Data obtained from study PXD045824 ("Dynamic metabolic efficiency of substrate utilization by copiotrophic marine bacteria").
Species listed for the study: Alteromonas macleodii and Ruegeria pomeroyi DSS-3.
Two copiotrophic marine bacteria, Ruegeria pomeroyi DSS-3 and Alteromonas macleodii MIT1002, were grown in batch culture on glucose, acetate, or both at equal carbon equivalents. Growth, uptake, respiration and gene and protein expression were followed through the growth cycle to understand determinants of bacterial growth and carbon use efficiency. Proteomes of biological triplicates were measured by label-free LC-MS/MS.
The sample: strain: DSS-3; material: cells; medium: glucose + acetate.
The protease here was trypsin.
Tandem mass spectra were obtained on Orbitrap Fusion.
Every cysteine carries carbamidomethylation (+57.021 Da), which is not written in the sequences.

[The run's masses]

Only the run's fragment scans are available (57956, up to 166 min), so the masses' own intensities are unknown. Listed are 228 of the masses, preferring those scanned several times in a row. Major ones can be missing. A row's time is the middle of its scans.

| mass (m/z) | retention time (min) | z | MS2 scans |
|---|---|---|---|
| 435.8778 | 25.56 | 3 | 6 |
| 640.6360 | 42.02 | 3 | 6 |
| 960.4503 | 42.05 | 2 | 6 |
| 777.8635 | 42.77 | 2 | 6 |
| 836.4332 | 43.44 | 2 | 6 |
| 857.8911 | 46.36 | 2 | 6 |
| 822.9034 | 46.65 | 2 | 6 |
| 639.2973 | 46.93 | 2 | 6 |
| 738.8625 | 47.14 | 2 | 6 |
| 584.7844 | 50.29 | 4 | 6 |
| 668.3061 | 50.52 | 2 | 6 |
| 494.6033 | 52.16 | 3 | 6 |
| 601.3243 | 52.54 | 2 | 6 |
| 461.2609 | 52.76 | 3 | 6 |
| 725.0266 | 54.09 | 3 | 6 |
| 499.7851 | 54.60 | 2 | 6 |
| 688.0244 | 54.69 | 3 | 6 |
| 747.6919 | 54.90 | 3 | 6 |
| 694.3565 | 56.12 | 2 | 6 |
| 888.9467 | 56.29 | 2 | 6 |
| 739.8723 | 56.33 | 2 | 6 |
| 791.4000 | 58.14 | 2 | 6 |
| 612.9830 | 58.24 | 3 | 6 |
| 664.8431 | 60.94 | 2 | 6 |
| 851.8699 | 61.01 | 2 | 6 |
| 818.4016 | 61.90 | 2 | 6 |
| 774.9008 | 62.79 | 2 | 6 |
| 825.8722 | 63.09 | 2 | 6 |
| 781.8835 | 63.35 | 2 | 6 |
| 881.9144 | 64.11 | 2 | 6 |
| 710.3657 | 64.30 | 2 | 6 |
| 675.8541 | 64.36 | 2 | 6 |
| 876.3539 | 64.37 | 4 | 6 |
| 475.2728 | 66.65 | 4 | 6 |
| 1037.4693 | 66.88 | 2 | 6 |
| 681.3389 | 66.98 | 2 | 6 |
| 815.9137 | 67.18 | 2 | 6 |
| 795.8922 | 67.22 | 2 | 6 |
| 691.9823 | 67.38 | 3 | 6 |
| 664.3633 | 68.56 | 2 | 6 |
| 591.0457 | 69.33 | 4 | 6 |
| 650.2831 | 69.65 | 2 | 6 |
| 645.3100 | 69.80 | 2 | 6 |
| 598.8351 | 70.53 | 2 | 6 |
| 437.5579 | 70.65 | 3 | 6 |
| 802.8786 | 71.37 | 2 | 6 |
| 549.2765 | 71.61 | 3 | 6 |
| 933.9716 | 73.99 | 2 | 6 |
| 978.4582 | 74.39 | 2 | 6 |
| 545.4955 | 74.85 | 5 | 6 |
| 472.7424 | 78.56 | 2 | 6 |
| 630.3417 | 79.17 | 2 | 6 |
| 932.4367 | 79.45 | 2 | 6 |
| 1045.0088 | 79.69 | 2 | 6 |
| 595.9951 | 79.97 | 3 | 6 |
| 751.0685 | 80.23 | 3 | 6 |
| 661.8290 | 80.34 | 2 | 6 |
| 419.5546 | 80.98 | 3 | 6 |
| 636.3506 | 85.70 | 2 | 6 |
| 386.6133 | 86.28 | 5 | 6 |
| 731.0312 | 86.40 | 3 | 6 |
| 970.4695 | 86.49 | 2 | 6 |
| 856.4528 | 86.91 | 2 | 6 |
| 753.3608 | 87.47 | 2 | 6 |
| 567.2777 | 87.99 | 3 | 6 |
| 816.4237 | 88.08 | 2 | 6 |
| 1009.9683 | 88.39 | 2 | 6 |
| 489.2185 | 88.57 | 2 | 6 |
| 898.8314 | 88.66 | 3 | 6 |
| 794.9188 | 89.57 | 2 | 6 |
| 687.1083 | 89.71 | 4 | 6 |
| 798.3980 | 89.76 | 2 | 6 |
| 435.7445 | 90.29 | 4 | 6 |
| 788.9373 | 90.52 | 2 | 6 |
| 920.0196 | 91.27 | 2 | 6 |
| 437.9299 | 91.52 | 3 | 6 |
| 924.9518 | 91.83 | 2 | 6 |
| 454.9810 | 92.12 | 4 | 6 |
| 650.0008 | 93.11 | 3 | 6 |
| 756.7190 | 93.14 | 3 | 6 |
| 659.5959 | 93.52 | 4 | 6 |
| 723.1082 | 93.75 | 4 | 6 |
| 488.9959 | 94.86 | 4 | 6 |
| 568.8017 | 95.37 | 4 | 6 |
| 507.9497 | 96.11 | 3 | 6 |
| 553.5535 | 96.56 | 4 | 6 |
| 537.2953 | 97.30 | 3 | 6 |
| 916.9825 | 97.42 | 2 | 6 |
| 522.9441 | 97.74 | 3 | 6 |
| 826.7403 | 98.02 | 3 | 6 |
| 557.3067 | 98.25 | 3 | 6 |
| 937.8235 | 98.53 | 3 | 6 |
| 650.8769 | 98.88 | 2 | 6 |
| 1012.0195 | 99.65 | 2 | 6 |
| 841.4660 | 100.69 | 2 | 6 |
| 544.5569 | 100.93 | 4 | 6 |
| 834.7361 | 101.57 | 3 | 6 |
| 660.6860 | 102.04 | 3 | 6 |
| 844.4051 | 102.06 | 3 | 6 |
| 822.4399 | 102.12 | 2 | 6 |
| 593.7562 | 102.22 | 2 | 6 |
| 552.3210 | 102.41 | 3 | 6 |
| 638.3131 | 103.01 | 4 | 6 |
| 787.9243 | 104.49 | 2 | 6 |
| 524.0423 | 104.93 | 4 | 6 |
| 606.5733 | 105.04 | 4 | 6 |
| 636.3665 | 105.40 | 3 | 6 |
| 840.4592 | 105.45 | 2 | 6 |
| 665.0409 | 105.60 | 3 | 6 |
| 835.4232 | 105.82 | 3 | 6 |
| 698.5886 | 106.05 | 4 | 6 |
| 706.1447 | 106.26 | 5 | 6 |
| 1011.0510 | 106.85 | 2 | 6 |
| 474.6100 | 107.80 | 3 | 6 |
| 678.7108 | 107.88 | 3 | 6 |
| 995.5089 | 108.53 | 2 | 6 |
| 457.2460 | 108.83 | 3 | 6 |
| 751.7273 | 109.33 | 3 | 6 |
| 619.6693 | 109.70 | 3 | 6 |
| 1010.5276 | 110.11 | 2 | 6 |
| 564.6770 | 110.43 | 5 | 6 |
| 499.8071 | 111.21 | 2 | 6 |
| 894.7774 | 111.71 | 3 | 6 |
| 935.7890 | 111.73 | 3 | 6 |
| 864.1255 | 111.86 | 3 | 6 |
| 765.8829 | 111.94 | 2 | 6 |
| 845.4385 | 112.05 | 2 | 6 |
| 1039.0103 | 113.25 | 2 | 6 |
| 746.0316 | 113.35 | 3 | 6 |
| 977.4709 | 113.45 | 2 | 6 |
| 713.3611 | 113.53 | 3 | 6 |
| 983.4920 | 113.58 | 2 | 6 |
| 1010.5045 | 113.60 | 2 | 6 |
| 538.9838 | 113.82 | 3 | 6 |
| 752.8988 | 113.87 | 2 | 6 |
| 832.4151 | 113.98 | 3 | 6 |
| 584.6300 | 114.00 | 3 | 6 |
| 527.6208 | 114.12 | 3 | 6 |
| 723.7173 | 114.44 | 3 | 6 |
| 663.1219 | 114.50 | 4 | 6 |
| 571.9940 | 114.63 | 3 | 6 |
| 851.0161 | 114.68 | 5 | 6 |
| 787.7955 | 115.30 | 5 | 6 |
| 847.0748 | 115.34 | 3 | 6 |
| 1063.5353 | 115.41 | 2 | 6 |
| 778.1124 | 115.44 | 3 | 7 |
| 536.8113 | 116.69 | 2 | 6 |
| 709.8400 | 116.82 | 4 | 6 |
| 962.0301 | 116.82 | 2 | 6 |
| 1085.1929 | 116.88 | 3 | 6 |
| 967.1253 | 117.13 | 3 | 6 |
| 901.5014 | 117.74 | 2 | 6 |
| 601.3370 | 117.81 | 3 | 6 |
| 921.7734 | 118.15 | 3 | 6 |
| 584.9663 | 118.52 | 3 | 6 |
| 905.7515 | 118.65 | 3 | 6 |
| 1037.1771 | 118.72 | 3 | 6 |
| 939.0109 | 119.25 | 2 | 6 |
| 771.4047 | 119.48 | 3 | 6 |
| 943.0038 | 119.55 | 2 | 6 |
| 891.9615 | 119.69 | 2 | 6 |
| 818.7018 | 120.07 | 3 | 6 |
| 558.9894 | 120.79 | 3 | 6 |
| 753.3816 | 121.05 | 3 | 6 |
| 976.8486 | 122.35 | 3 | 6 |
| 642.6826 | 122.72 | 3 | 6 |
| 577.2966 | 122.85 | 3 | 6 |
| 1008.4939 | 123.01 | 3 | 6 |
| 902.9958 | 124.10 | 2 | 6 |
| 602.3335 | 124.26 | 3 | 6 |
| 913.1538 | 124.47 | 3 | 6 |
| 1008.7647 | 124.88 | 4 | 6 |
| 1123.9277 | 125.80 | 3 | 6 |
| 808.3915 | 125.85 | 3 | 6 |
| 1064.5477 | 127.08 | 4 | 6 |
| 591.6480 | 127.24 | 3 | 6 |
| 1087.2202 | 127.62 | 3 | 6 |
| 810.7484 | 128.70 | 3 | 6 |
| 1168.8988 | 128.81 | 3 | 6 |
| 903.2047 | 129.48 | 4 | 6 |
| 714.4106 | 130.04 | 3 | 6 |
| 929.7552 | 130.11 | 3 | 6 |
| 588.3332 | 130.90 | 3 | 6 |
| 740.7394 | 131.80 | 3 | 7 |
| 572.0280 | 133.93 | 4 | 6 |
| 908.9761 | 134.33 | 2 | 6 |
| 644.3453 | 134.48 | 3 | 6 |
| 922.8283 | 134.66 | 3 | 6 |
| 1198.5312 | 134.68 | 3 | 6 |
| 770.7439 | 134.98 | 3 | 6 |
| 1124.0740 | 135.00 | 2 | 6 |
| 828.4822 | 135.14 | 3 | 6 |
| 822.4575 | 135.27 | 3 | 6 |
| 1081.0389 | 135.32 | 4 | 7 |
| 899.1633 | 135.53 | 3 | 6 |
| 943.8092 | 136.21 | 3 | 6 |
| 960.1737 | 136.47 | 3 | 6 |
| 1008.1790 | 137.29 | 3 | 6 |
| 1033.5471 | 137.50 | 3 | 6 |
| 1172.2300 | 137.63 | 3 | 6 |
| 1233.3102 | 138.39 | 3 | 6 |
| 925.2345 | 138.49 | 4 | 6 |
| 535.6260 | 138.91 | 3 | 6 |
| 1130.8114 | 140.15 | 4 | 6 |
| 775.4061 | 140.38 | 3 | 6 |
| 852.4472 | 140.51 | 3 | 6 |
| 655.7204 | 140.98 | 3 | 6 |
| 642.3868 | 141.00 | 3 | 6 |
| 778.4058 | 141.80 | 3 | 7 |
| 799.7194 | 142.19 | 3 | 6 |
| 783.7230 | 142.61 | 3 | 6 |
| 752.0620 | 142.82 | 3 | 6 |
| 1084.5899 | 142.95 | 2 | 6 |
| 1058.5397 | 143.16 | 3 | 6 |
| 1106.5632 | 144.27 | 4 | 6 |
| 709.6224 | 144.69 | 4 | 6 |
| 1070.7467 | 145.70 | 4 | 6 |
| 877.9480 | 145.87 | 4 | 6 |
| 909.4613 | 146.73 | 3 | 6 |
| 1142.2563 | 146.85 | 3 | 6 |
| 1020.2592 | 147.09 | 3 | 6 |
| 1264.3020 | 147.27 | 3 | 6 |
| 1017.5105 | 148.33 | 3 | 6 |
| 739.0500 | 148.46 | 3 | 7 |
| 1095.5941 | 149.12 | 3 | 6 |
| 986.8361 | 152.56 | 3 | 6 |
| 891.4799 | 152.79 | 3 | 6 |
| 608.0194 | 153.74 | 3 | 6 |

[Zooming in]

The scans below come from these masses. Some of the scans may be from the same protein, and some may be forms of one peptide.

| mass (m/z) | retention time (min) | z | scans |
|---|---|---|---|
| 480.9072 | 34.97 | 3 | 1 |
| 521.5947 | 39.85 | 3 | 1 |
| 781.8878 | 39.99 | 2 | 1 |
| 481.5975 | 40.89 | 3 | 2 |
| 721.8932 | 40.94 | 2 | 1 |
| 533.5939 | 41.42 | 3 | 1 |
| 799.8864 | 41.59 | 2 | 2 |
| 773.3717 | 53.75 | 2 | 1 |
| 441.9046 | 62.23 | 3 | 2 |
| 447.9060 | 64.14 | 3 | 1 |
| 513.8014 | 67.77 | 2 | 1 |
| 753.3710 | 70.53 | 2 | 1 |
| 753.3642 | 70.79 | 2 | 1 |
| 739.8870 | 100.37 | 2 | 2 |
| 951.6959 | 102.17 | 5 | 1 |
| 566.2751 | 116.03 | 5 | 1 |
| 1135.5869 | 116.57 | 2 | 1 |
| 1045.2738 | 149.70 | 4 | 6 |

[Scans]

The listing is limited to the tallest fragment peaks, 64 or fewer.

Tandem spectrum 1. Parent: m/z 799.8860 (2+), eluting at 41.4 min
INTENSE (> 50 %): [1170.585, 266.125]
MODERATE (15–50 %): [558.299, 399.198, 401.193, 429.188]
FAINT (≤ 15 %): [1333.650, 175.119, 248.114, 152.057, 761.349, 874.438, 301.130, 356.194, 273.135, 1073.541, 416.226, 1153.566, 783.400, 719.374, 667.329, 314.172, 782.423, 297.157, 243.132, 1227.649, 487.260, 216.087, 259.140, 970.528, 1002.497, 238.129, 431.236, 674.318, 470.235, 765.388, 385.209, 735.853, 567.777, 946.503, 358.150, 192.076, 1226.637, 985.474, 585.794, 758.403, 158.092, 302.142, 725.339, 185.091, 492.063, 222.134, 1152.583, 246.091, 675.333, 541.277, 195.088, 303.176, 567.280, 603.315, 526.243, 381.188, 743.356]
Candidate sequences:
  AGHYPAQLSGGEQQR - firm
Ions assigned: 158.092 y1-NH3, 175.119 y1, 195.088 int(GH), 238.129 a3, 248.114 b3-H2O, 266.125 b3, 273.135 int(HY-CO), 297.157 int(PAQ), 301.130 int(HY), 303.176 y2, 358.150 int(GHY), 401.193 a4, 429.188 b4, 431.236 y3, 526.243 b5, 585.794 y11(2+), 667.329 y12(2+), 674.318 y6, 725.339 b7, 735.853 y13(2+), 761.349 y7, 874.438 y8, 985.474 y9-NH3, 1002.497 y9, 1073.541 y10, 1152.583 y11-H2O, 1153.566 y11-NH3, 1170.585 y11, 1333.650 y12

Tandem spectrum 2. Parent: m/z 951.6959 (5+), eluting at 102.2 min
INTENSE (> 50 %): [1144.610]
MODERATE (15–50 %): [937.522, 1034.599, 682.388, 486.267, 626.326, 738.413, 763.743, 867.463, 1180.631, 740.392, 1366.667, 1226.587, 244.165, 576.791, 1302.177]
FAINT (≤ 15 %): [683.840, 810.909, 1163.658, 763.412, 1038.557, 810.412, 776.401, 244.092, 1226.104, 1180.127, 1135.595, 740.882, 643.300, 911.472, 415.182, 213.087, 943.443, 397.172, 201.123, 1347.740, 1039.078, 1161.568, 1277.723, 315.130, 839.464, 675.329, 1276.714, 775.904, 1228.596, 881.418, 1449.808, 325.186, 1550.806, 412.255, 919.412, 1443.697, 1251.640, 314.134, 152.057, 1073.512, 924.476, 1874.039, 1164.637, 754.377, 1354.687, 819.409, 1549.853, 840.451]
Candidate sequences: no reliable match

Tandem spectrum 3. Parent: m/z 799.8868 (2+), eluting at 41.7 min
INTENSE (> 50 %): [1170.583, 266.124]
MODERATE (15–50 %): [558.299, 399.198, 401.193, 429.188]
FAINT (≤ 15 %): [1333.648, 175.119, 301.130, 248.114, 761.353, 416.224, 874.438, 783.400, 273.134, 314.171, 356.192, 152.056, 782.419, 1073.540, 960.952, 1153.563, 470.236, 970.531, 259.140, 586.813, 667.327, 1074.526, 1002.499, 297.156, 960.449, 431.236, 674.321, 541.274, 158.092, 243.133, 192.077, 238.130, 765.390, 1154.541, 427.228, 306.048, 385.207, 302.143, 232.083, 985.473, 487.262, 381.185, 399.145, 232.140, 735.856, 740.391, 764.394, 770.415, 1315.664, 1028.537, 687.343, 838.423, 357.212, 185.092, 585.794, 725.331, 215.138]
The same precursor as scan 1 and at about the same time. Recurring here: that scan's y8, y9, y10, y11, y11(2+), y12, y12(2+) and y13(2+).
Candidate sequences:
  AGHYPAQLSGGEQQR - firm
Ions assigned: 158.092 y1-NH3, 175.119 y1, 238.130 a3, 248.114 b3-H2O, 266.124 b3, 273.134 int(HY-CO), 297.156 int(PAQ), 301.130 int(HY), 401.193 a4, 429.188 b4, 431.236 y3, 585.794 y11(2+), 667.327 y12(2+), 674.321 y6, 725.331 b7, 735.856 y13(2+), 761.353 y7, 838.423 b8, 874.438 y8, 985.473 y9-NH3, 1002.499 y9, 1073.540 y10, 1153.563 y11-NH3, 1170.583 y11, 1333.648 y12

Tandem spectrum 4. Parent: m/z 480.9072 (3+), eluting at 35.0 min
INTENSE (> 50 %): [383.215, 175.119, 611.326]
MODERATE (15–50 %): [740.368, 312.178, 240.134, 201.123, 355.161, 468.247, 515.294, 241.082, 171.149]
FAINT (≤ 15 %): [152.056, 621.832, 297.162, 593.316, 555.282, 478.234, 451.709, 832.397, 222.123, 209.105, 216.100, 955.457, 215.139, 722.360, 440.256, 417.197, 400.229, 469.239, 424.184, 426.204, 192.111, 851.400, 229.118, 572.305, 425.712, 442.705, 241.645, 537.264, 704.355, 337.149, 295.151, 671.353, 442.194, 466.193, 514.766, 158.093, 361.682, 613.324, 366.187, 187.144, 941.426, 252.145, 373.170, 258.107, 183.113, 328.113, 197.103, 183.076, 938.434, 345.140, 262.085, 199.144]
Candidate sequences:
  EKDLSQEEVAHR - firm
Ions assigned: 158.093 y1-NH3, 175.119 y1, 183.113 int(LS-H2O), 192.111 y3(2+), 201.123 int(LS), 209.105 int(AH), 216.100 int(SQ), 229.118 int(DL), 240.134 b2-H2O, 241.645 y4(2+), 258.107 int(QE), 295.151 y2-NH3, 297.162 y5-H2O(2+), 312.178 y2, 345.140 int(SQE), 355.161 b3-H2O, 361.682 y6-H2O(2+), 366.187 y3-NH3, 373.170 b3, 383.215 y3, 425.712 y7-H2O(2+), 426.204 y7-NH3(2+), 468.247 b4-H2O, 478.234 y8(2+), 555.282 b5-H2O, 593.316 y5-H2O, 611.326 y5, 722.360 y6-H2O, 740.368 y6, 851.400 y7-NH3, 938.434 y8-NH3, 941.426 b8-H2O, 955.457 y8

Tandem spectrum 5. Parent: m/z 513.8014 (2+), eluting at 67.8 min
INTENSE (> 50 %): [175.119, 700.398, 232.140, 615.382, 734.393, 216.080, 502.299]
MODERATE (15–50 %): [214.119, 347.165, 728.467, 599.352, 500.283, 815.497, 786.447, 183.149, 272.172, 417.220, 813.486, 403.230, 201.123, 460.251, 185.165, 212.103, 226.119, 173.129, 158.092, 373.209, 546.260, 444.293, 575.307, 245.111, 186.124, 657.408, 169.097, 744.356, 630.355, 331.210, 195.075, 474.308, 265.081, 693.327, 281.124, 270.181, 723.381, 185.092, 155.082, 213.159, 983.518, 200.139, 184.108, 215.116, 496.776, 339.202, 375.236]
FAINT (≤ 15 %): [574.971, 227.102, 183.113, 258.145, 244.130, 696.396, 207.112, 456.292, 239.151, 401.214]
Candidate sequences:
  NPSILVVER - firm
Ions assigned: 158.092 y1-NH3, 175.119 y1, 184.108 a2, 195.075 b2-NH3, 212.103 b2, 281.124 b3-H2O, 403.230 y3, 502.299 y4, 615.382 y5, 728.467 y6, 815.497 y7

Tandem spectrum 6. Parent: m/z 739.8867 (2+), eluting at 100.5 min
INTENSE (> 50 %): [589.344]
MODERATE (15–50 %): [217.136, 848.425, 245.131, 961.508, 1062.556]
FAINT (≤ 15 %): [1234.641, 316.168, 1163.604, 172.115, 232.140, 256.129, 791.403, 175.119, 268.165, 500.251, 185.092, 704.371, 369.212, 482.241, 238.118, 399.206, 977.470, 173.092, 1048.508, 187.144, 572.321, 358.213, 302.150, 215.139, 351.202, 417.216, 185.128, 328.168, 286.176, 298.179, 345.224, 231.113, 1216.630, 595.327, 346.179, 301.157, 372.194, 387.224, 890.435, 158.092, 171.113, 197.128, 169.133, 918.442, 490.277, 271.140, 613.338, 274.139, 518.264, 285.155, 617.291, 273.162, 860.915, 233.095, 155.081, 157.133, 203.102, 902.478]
Candidate sequences:
  MLATTLGSDPFIGR - firm
Ions assigned: 155.081 int(AT-H2O), 157.133 int(LA-CO), 158.092 y1-NH3, 171.113 int(LG), 173.092 int(AT), 175.119 y1, 185.092 int(TT-H2O), 185.128 int(LA), 187.144 int(TL-CO), 197.128 int(TL-H2O), 203.102 int(TT), 215.139 int(TL), 217.136 a2, 232.140 y2, 245.131 b2, 256.129 int(ATT-H2O), 268.165 int(LAT-H2O), 274.139 int(ATT), 286.176 int(LAT), 316.168 b3, 345.224 y3, 358.213 int(PFI), 387.224 int(LATT), 399.206 b4-H2O, 417.216 b4, 500.251 b5-H2O, 518.264 b5, 572.321 y5-NH3, 589.344 y5, 613.338 b6-H2O, 704.371 y6, 791.403 y7, 848.425 y8, 890.435 b9, 961.508 y9, 1062.556 y10, 1163.604 y11, 1216.630 y12-H2O, 1234.641 y12

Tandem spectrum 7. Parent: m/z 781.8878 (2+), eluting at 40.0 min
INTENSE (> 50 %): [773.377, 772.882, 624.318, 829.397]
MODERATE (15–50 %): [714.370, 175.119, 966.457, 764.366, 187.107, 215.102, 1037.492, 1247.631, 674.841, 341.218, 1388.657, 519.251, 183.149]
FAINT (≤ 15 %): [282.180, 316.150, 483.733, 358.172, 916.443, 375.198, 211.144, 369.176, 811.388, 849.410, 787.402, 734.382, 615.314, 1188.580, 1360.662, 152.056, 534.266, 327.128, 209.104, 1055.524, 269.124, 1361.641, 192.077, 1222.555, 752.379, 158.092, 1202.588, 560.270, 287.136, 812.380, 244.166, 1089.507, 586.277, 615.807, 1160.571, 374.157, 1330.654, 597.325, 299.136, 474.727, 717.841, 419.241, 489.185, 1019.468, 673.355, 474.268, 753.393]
Candidate sequences:
  QSGAFRENQAVAER - good
Ions assigned: 158.092 y1-NH3, 175.119 y1, 287.136 y2-NH3, 327.128 b4-NH3, 358.172 y3-NH3, 375.198 y3, 474.268 y4, 586.277 b11-NH3(2+), 673.355 y6, 772.882 precursor-H2O(2+), 773.377 precursor-NH3(2+), 787.402 y7, 916.443 y8, 1055.524 y9-NH3, 1089.507 b10, 1188.580 b11, 1202.588 y10-NH3, 1330.654 y12-NH3, 1360.662 a13, 1388.657 b13

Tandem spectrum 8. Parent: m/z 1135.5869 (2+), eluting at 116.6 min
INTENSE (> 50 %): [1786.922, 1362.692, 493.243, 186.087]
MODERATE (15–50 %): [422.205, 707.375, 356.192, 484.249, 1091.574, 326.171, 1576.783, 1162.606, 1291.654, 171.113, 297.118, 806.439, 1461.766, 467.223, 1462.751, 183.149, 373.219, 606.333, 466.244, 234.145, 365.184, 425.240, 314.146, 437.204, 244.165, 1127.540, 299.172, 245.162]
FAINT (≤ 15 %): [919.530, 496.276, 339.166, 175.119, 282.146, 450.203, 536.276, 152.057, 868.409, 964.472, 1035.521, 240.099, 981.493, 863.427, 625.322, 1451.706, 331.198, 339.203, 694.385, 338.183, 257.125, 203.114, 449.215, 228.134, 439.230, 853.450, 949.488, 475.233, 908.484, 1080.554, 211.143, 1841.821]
Candidate sequences:
  GLGQQPIDVAEAGDIVTIAGMSK - firm
Ions assigned: 171.113 b2, 183.149 int(PI-CO), 186.087 int(GQ), 211.143 int(PI), 228.134 b3, 234.145 y2, 257.125 int(QQ), 299.172 int(LGQ), 314.146 int(GQQ), 326.171 int(PID), 338.183 b4-H2O, 339.166 b4-NH3, 339.203 int(QPI), 356.192 b4, 365.184 y3, 422.205 y4, 425.240 int(PIDV), 466.244 b5-H2O, 467.223 b5-NH3, 475.233 y5-H2O, 484.249 b5, 493.243 y5, 496.276 int(PIDVA), 606.333 y6, 625.322 int(PIDVAE), 694.385 b7, 707.375 y7, 806.439 y8, 908.484 b9, 919.530 y9, 949.488 y19-NH3(2+), 1091.574 y11, 1162.606 y12, 1291.654 y13, 1362.692 y14, 1461.766 y15, 1576.783 y16, 1786.922 y18

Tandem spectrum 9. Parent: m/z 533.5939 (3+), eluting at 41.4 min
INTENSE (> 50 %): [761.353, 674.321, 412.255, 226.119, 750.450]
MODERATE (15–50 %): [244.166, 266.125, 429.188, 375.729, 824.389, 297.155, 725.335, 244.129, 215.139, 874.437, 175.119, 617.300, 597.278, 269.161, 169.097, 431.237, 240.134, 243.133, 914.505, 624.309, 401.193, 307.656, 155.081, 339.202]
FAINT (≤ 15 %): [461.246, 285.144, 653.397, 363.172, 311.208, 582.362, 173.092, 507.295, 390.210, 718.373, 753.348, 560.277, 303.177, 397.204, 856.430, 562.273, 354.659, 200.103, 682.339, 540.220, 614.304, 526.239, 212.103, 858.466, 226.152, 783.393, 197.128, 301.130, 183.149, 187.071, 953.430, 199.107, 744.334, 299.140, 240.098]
The same neutral mass as scan 3, at another charge and at about the same time. The peaks in common include that scan's b3, b4, b7, y1, y3, y6, y7 and y8.
Candidate sequences:
  AGHYPAQLSGGEQQR - firm
Ions assigned: 175.119 y1, 266.125 b3, 297.155 int(PAQ), 299.140 b6(2+), 303.177 y2, 354.659 b7-NH3(2+), 363.172 b7(2+), 401.193 a4, 429.188 b4, 431.237 y3, 526.239 b5, 560.277 y4, 597.278 b6, 617.300 y5, 674.321 y6, 725.335 b7, 744.334 y7-NH3, 761.353 y7, 856.430 y8-H2O, 874.437 y8
Likely interfering peptide: LEAEYAGASR/2 at m/z 533.76, with 243.133 b2, 390.210 y4, 461.246 y5, 624.309 y6, 753.348 y7, 824.389 y8, 953.430 y9

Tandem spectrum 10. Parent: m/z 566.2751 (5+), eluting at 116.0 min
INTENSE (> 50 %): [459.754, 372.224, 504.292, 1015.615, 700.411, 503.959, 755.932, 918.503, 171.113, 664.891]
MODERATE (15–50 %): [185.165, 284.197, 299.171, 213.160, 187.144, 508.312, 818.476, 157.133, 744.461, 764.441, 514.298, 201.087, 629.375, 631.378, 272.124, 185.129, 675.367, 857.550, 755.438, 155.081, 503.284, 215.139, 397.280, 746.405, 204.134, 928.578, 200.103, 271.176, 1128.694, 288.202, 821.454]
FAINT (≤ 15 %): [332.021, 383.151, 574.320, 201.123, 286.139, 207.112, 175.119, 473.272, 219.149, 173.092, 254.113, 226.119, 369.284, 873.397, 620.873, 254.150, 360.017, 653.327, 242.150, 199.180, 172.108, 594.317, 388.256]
Candidate sequences: no reliable match
Seems to contain ions of: GIQAAEISAILKDQIK/3 at m/z 566.66, with 171.113 b2, 299.171 b3, 388.256 y3, 503.284 y4, 631.378 y5, 744.461 y6, 857.550 y7, 928.578 y8, 1015.615 y9, 1128.694 y10

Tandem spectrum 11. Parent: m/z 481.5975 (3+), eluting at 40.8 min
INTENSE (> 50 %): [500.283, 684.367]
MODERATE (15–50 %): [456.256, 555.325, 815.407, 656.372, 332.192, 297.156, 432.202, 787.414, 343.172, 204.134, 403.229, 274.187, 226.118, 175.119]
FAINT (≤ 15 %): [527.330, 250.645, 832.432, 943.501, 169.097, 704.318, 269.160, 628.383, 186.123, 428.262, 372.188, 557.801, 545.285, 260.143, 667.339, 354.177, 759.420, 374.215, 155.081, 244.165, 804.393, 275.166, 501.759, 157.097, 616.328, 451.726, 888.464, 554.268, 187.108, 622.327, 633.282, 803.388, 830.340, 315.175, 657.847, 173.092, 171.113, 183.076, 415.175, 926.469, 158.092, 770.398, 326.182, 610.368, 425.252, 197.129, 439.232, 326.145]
Candidate sequences:
  RGELVEMKPAGAGK - firm
Ions assigned: 169.097 int(PA), 186.123 y2-H2O, 187.108 y2-NH3, 204.134 y2, 226.118 int(PAG), 250.645 y6(2+), 260.143 int(MK), 269.160 b5-H2O(2+), 297.156 int(PAGA), 315.175 a3, 326.145 b3-NH3, 332.192 y4, 343.172 b3, 354.177 int(PAGAG), 403.229 y5, 428.262 a4, 439.232 b4-NH3, 456.256 b4, 500.283 y6, 527.330 a5, 555.325 b5, 628.383 y7, 656.372 a6, 667.339 b6-NH3, 684.367 b6, 759.420 y8, 787.414 a7, 815.407 b7, 888.464 y9, 926.469 b8-NH3, 943.501 b8

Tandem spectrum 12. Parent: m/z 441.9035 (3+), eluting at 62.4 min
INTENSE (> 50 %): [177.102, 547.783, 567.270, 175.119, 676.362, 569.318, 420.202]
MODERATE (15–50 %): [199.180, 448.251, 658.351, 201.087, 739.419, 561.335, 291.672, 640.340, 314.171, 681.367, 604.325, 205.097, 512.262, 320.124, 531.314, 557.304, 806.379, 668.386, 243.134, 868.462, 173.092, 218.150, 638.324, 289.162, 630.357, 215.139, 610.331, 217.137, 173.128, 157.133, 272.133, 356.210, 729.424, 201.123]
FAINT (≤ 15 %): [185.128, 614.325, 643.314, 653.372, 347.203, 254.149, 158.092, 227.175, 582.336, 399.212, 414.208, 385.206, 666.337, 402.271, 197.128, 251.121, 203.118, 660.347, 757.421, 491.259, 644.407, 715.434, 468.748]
Candidate sequences:
  AAAELEAVGLSHR - good
  RLETGTVFMNR - speculative
The evidence is split between these peptides.
Ions assigned for the first candidate: 158.092 y1-NH3, 175.119 y1, 314.171 int(AEL), 385.206 int(AAEL), 399.212 y3, 567.270 b6-H2O, 569.318 y5, 638.324 b7-H2O, 668.386 y6, 739.419 y7, 868.462 y8
Likely interfering peptide: AERGPVAIEAIAK/3 at m/z 442.26, with 201.087 b2, 218.150 y2, 402.271 y4, 414.208 b4, 531.314 y5, 610.331 b6, 681.367 b7, 715.434 y7

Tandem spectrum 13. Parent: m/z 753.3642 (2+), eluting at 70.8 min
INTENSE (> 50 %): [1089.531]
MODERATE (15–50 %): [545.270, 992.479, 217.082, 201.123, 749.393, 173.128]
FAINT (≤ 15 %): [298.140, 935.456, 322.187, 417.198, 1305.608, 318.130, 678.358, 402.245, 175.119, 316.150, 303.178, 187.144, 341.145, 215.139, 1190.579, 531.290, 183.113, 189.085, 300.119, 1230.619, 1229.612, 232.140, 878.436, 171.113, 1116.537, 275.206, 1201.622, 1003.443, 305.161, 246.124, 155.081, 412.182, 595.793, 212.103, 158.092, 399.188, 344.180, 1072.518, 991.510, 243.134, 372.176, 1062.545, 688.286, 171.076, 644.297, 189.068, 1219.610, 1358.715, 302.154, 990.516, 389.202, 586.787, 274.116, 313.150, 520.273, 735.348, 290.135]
Candidate sequences:
  VTDTPGGEAFEVAGR - firm
Ions assigned: 155.081 int(PG), 158.092 y1-NH3, 171.113 int(VA), 173.128 a2, 175.119 y1, 183.113 b2-H2O, 189.085 int(TD-CO), 201.123 b2, 212.103 int(PGG), 217.082 int(TD), 232.140 y2, 298.140 b3-H2O, 300.119 int(TDT-H2O), 303.178 y3, 313.150 int(TPGG), 316.150 b3, 318.130 int(TDT), 341.145 int(PGGE), 389.202 a4, 399.188 b4-H2O, 402.245 y4, 412.182 int(PGGEA), 417.198 b4, 531.290 y5, 545.270 y11(2+), 586.787 y12-H2O(2+), 595.793 y12(2+), 644.297 y13-H2O(2+), 678.358 y6, 749.393 y7, 878.436 y8, 935.456 y9, 992.479 y10, 1089.531 y11, 1190.579 y12, 1305.608 y13
Likely interfering peptide: TLEVAEQTLAQSSK/2 at m/z 752.90, with 215.139 b2, 344.180 b3, 520.273 y5, 991.510 y9, 1062.545 y10

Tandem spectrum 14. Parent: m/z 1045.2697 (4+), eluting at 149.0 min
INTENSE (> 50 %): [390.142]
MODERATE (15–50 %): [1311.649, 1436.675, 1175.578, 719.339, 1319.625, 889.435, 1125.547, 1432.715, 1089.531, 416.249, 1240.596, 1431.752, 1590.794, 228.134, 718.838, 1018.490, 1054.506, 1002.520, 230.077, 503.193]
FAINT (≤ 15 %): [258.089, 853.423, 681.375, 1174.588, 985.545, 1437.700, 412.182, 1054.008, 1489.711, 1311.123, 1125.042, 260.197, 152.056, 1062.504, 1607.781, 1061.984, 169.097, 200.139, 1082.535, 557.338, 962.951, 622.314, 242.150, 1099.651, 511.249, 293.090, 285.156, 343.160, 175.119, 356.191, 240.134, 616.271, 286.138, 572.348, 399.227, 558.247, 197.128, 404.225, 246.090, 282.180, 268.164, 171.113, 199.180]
Candidate sequences: none found

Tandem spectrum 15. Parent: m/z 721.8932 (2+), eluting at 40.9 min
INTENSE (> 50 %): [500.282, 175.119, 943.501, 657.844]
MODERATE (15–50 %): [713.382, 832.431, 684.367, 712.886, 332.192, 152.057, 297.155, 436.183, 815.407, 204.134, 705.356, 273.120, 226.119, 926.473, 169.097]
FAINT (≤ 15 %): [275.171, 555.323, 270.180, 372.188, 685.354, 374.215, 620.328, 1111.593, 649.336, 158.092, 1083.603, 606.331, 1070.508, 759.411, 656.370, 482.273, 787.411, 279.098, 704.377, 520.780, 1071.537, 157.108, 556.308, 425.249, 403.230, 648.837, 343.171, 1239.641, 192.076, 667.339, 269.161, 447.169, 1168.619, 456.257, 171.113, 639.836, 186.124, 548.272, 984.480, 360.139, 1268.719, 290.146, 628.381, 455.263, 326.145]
Same neutral mass as scan 11, in a different charge state and at about the same time. Recurring here: scan 11's b7, b8, y2, y4, y5, y6, y7 and y8.
Candidate sequences:
  RGELVEMKPAGAGK - firm
Ions assigned: 169.097 int(PA), 186.124 y2-H2O, 204.134 y2, 226.119 int(PAG), 275.171 y3, 297.155 int(PAGA), 326.145 b3-NH3, 332.192 y4, 343.171 b3, 403.230 y5, 456.257 b4, 500.282 y6, 520.780 b9(2+), 555.323 b5, 606.331 y12-H2O(2+), 620.328 b12(2+), 628.381 y7, 639.836 b13-H2O(2+), 648.837 b13(2+), 656.370 a6, 667.339 b6-NH3, 684.367 b6, 712.886 precursor-H2O(2+), 713.382 precursor-NH3(2+), 759.411 y8, 787.411 a7, 815.407 b7, 926.473 b8-NH3, 943.501 b8, 1083.603 a10, 1111.593 b10, 1168.619 b11, 1239.641 b12

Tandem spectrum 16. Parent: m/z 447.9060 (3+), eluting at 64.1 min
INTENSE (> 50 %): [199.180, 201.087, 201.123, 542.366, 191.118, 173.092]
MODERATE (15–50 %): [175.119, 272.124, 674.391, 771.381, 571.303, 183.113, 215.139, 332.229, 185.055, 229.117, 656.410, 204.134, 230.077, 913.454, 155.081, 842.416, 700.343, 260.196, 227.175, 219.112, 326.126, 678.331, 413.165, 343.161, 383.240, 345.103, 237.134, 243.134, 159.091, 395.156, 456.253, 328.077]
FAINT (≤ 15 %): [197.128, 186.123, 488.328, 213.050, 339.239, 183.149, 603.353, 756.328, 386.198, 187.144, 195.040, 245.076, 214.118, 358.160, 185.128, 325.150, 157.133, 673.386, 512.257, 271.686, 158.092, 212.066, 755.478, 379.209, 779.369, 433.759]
Candidate sequences:
  DNDLEVNPLKGK - firm
Ions assigned: 186.123 y2-H2O, 204.134 y2, 212.066 b2-H2O, 213.050 b2-NH3, 230.077 b2, 271.686 y5(2+), 328.077 b3-NH3, 332.229 y3, 345.103 b3, 433.759 y8-H2O(2+), 542.366 y5, 656.410 y6, 755.478 y7
Likely interfering peptide: LIAEAAAEGMHVK/3 at m/z 447.24, with 227.175 b2, 383.240 y3, 571.303 y5, 700.343 y6, 771.381 y7, 842.416 y8, 913.454 y9

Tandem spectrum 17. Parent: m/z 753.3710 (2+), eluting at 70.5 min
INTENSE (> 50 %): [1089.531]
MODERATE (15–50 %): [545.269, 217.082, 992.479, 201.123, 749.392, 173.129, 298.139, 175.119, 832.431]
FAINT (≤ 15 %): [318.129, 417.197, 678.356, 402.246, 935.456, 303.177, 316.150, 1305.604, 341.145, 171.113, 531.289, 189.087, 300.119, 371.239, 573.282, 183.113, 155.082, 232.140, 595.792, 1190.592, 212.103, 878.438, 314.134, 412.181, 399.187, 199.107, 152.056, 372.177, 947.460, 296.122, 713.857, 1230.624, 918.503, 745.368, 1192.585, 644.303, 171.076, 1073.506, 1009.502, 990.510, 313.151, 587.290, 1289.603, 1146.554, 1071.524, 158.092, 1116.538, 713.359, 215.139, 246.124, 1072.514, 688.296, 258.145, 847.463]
The same precursor as scan 13 and at about the same time. The peaks in common include that scan's y7, y8, y9, y10, y11, y11(2+), y12(2+) and y13.
Candidate sequences:
  VTDTPGGEAFEVAGR - good
Ions assigned: 155.082 int(PG), 158.092 y1-NH3, 171.113 int(VA), 173.129 a2, 175.119 y1, 183.113 b2-H2O, 189.087 int(TD-CO), 199.107 int(TP), 201.123 b2, 212.103 int(PGG), 217.082 int(TD), 232.140 y2, 296.122 int(DTP-H2O), 298.139 b3-H2O, 300.119 int(TDT-H2O), 303.177 y3, 313.151 int(TPGG), 314.134 int(DTP), 316.150 b3, 318.129 int(TDT), 341.145 int(PGGE), 399.187 b4-H2O, 402.246 y4, 412.181 int(PGGEA), 417.197 b4, 531.289 y5, 545.269 y11(2+), 595.792 y12(2+), 644.303 y13-H2O(2+), 678.356 y6, 749.392 y7, 878.438 y8, 935.456 y9, 992.479 y10, 1071.524 y11-H2O, 1072.514 y11-NH3, 1089.531 y11, 1305.604 y13

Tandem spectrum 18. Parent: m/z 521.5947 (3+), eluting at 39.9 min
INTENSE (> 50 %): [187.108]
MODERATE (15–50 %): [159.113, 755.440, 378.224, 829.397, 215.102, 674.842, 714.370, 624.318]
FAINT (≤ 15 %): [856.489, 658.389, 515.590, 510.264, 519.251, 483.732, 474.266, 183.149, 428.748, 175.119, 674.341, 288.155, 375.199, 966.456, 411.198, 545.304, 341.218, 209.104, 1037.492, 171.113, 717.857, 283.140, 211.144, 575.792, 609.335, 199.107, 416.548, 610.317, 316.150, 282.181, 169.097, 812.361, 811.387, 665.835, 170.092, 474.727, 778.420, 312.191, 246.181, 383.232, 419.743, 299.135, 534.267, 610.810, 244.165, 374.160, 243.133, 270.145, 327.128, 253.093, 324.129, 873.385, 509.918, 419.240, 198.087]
The same neutral mass as scan 7, at another charge and at about the same time. The peaks in common include scan 7's y1, y3 and y4.
Candidate sequences:
  QSGAFRENQAVAER - good
Ions assigned: 175.119 y1, 198.087 b2-H2O, 327.128 b4-NH3, 375.199 y3, 474.266 y4, 515.590 precursor-H2O(3+), 545.304 y5, 610.317 y10(2+), 665.835 y12-NH3(2+), 674.341 y12(2+), 717.857 y13(2+), 873.385 b8-NH3
Likely interfering peptide: SVTPGQQVVK/2 at m/z 521.80, with 187.108 b2, 246.181 y2, 288.155 b3, 658.389 y6, 755.440 y7, 856.489 y8

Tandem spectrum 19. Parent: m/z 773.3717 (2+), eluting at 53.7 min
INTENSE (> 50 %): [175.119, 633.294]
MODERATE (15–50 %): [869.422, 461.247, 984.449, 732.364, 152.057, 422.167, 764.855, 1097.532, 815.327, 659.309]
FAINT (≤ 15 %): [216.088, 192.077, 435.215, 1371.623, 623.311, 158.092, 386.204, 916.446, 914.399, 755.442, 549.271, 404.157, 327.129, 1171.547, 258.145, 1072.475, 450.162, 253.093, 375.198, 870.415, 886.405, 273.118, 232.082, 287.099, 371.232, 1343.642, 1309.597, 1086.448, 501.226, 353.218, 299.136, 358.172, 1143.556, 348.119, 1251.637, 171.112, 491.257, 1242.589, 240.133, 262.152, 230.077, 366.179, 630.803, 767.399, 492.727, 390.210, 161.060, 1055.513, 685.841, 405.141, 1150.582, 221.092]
Compared with scan 7, the neutral mass is about 17.03 Da lighter. Recurring here: scan 7's y1, y3 and y8. Shifted by that mass: that scan's b10 to 1072.475, b11 to 1171.547, b13 to 1371.623.
Candidate sequences:
  (-17.03)-QSGAFRENQAVAER - firm
Ions assigned: 158.092 y1-NH3, 175.119 y1, 299.136 a4, 327.129 b4, 358.172 y3-NH3, 375.198 y3, 501.226 b9(2+), 764.855 precursor-NH3(2+), 916.446 y8, 1055.513 y9-NH3, 1072.475 b10, 1143.556 a11, 1171.547 b11, 1242.589 b12, 1371.623 b13
Likely interfering peptide: GGDGYLDHVGDAQSR/2 at m/z 773.84, with 230.077 b3, 262.152 y2, 287.099 b4, 390.210 y3, 450.162 b5, 461.247 y4, 633.294 y6, 732.364 y7, 815.327 b8, 869.422 y8, 914.399 b9, 984.449 y9, 1086.448 b11, 1097.532 y10

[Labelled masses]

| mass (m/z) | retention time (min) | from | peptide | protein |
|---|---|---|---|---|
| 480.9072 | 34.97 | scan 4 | EKDLSQEEVAHR | DNA-binding protein, putative (Q5LLE2) |
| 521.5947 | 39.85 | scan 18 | QSGAFRENQAVAER | typA |
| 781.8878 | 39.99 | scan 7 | QSGAFRENQAVAER | typA |
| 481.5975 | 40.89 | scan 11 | RGELVEMKPAGAGK | typA |
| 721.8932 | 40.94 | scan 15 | RGELVEMKPAGAGK | typA |
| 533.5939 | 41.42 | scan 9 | AGHYPAQLSGGEQQR | ABC transporter, ATP-binding protein (Q5LWA8) |
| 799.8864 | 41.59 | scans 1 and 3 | AGHYPAQLSGGEQQR | ABC transporter, ATP-binding protein (Q5LWA8) |
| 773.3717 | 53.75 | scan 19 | (-17.03)-QSGAFRENQAVAER | typA |
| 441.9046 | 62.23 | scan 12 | AAAELEAVGLSHR | ABC transporter, ATP-binding protein (Q5LWA8) |
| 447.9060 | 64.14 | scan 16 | DNDLEVNPLKGK | typA |
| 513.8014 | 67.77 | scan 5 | NPSILVVER | DNA-binding protein, putative (Q5LLE2) |
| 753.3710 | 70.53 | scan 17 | VTDTPGGEAFEVAGR | typA |
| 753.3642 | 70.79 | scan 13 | VTDTPGGEAFEVAGR | typA |
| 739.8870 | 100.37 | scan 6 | MLATTLGSDPFIGR | typA |
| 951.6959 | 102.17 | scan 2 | no label | - |
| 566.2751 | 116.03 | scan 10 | no label | - |
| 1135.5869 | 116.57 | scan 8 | GLGQQPIDVAEAGDIVTIAGMSK | typA |
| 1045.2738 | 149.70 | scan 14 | no label | - |

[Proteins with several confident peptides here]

- Scans 1, 3, 9 and 12: 2 peptides of ABC transporter, ATP-binding protein (SPO0434, Q5LWA8). These scans cover residues 124-151 of its 231 residues.
- Scans 4 and 5: 2 peptides of DNA-binding protein, putative (SPOA0085, Q5LLE2). These scans cover residues 20-31 and 48-56 of its 72 residues.
- Scans 6, 7, 8, 11, 13, 15, 16, 17, 18 and 19: 6 peptides of Large ribosomal subunit assembly factor BipA (typA, Q5LRU3). These scans cover residues 26-39, 207-220, 260-282, 348-362, 425-438 and 531-542 of its 606 residues.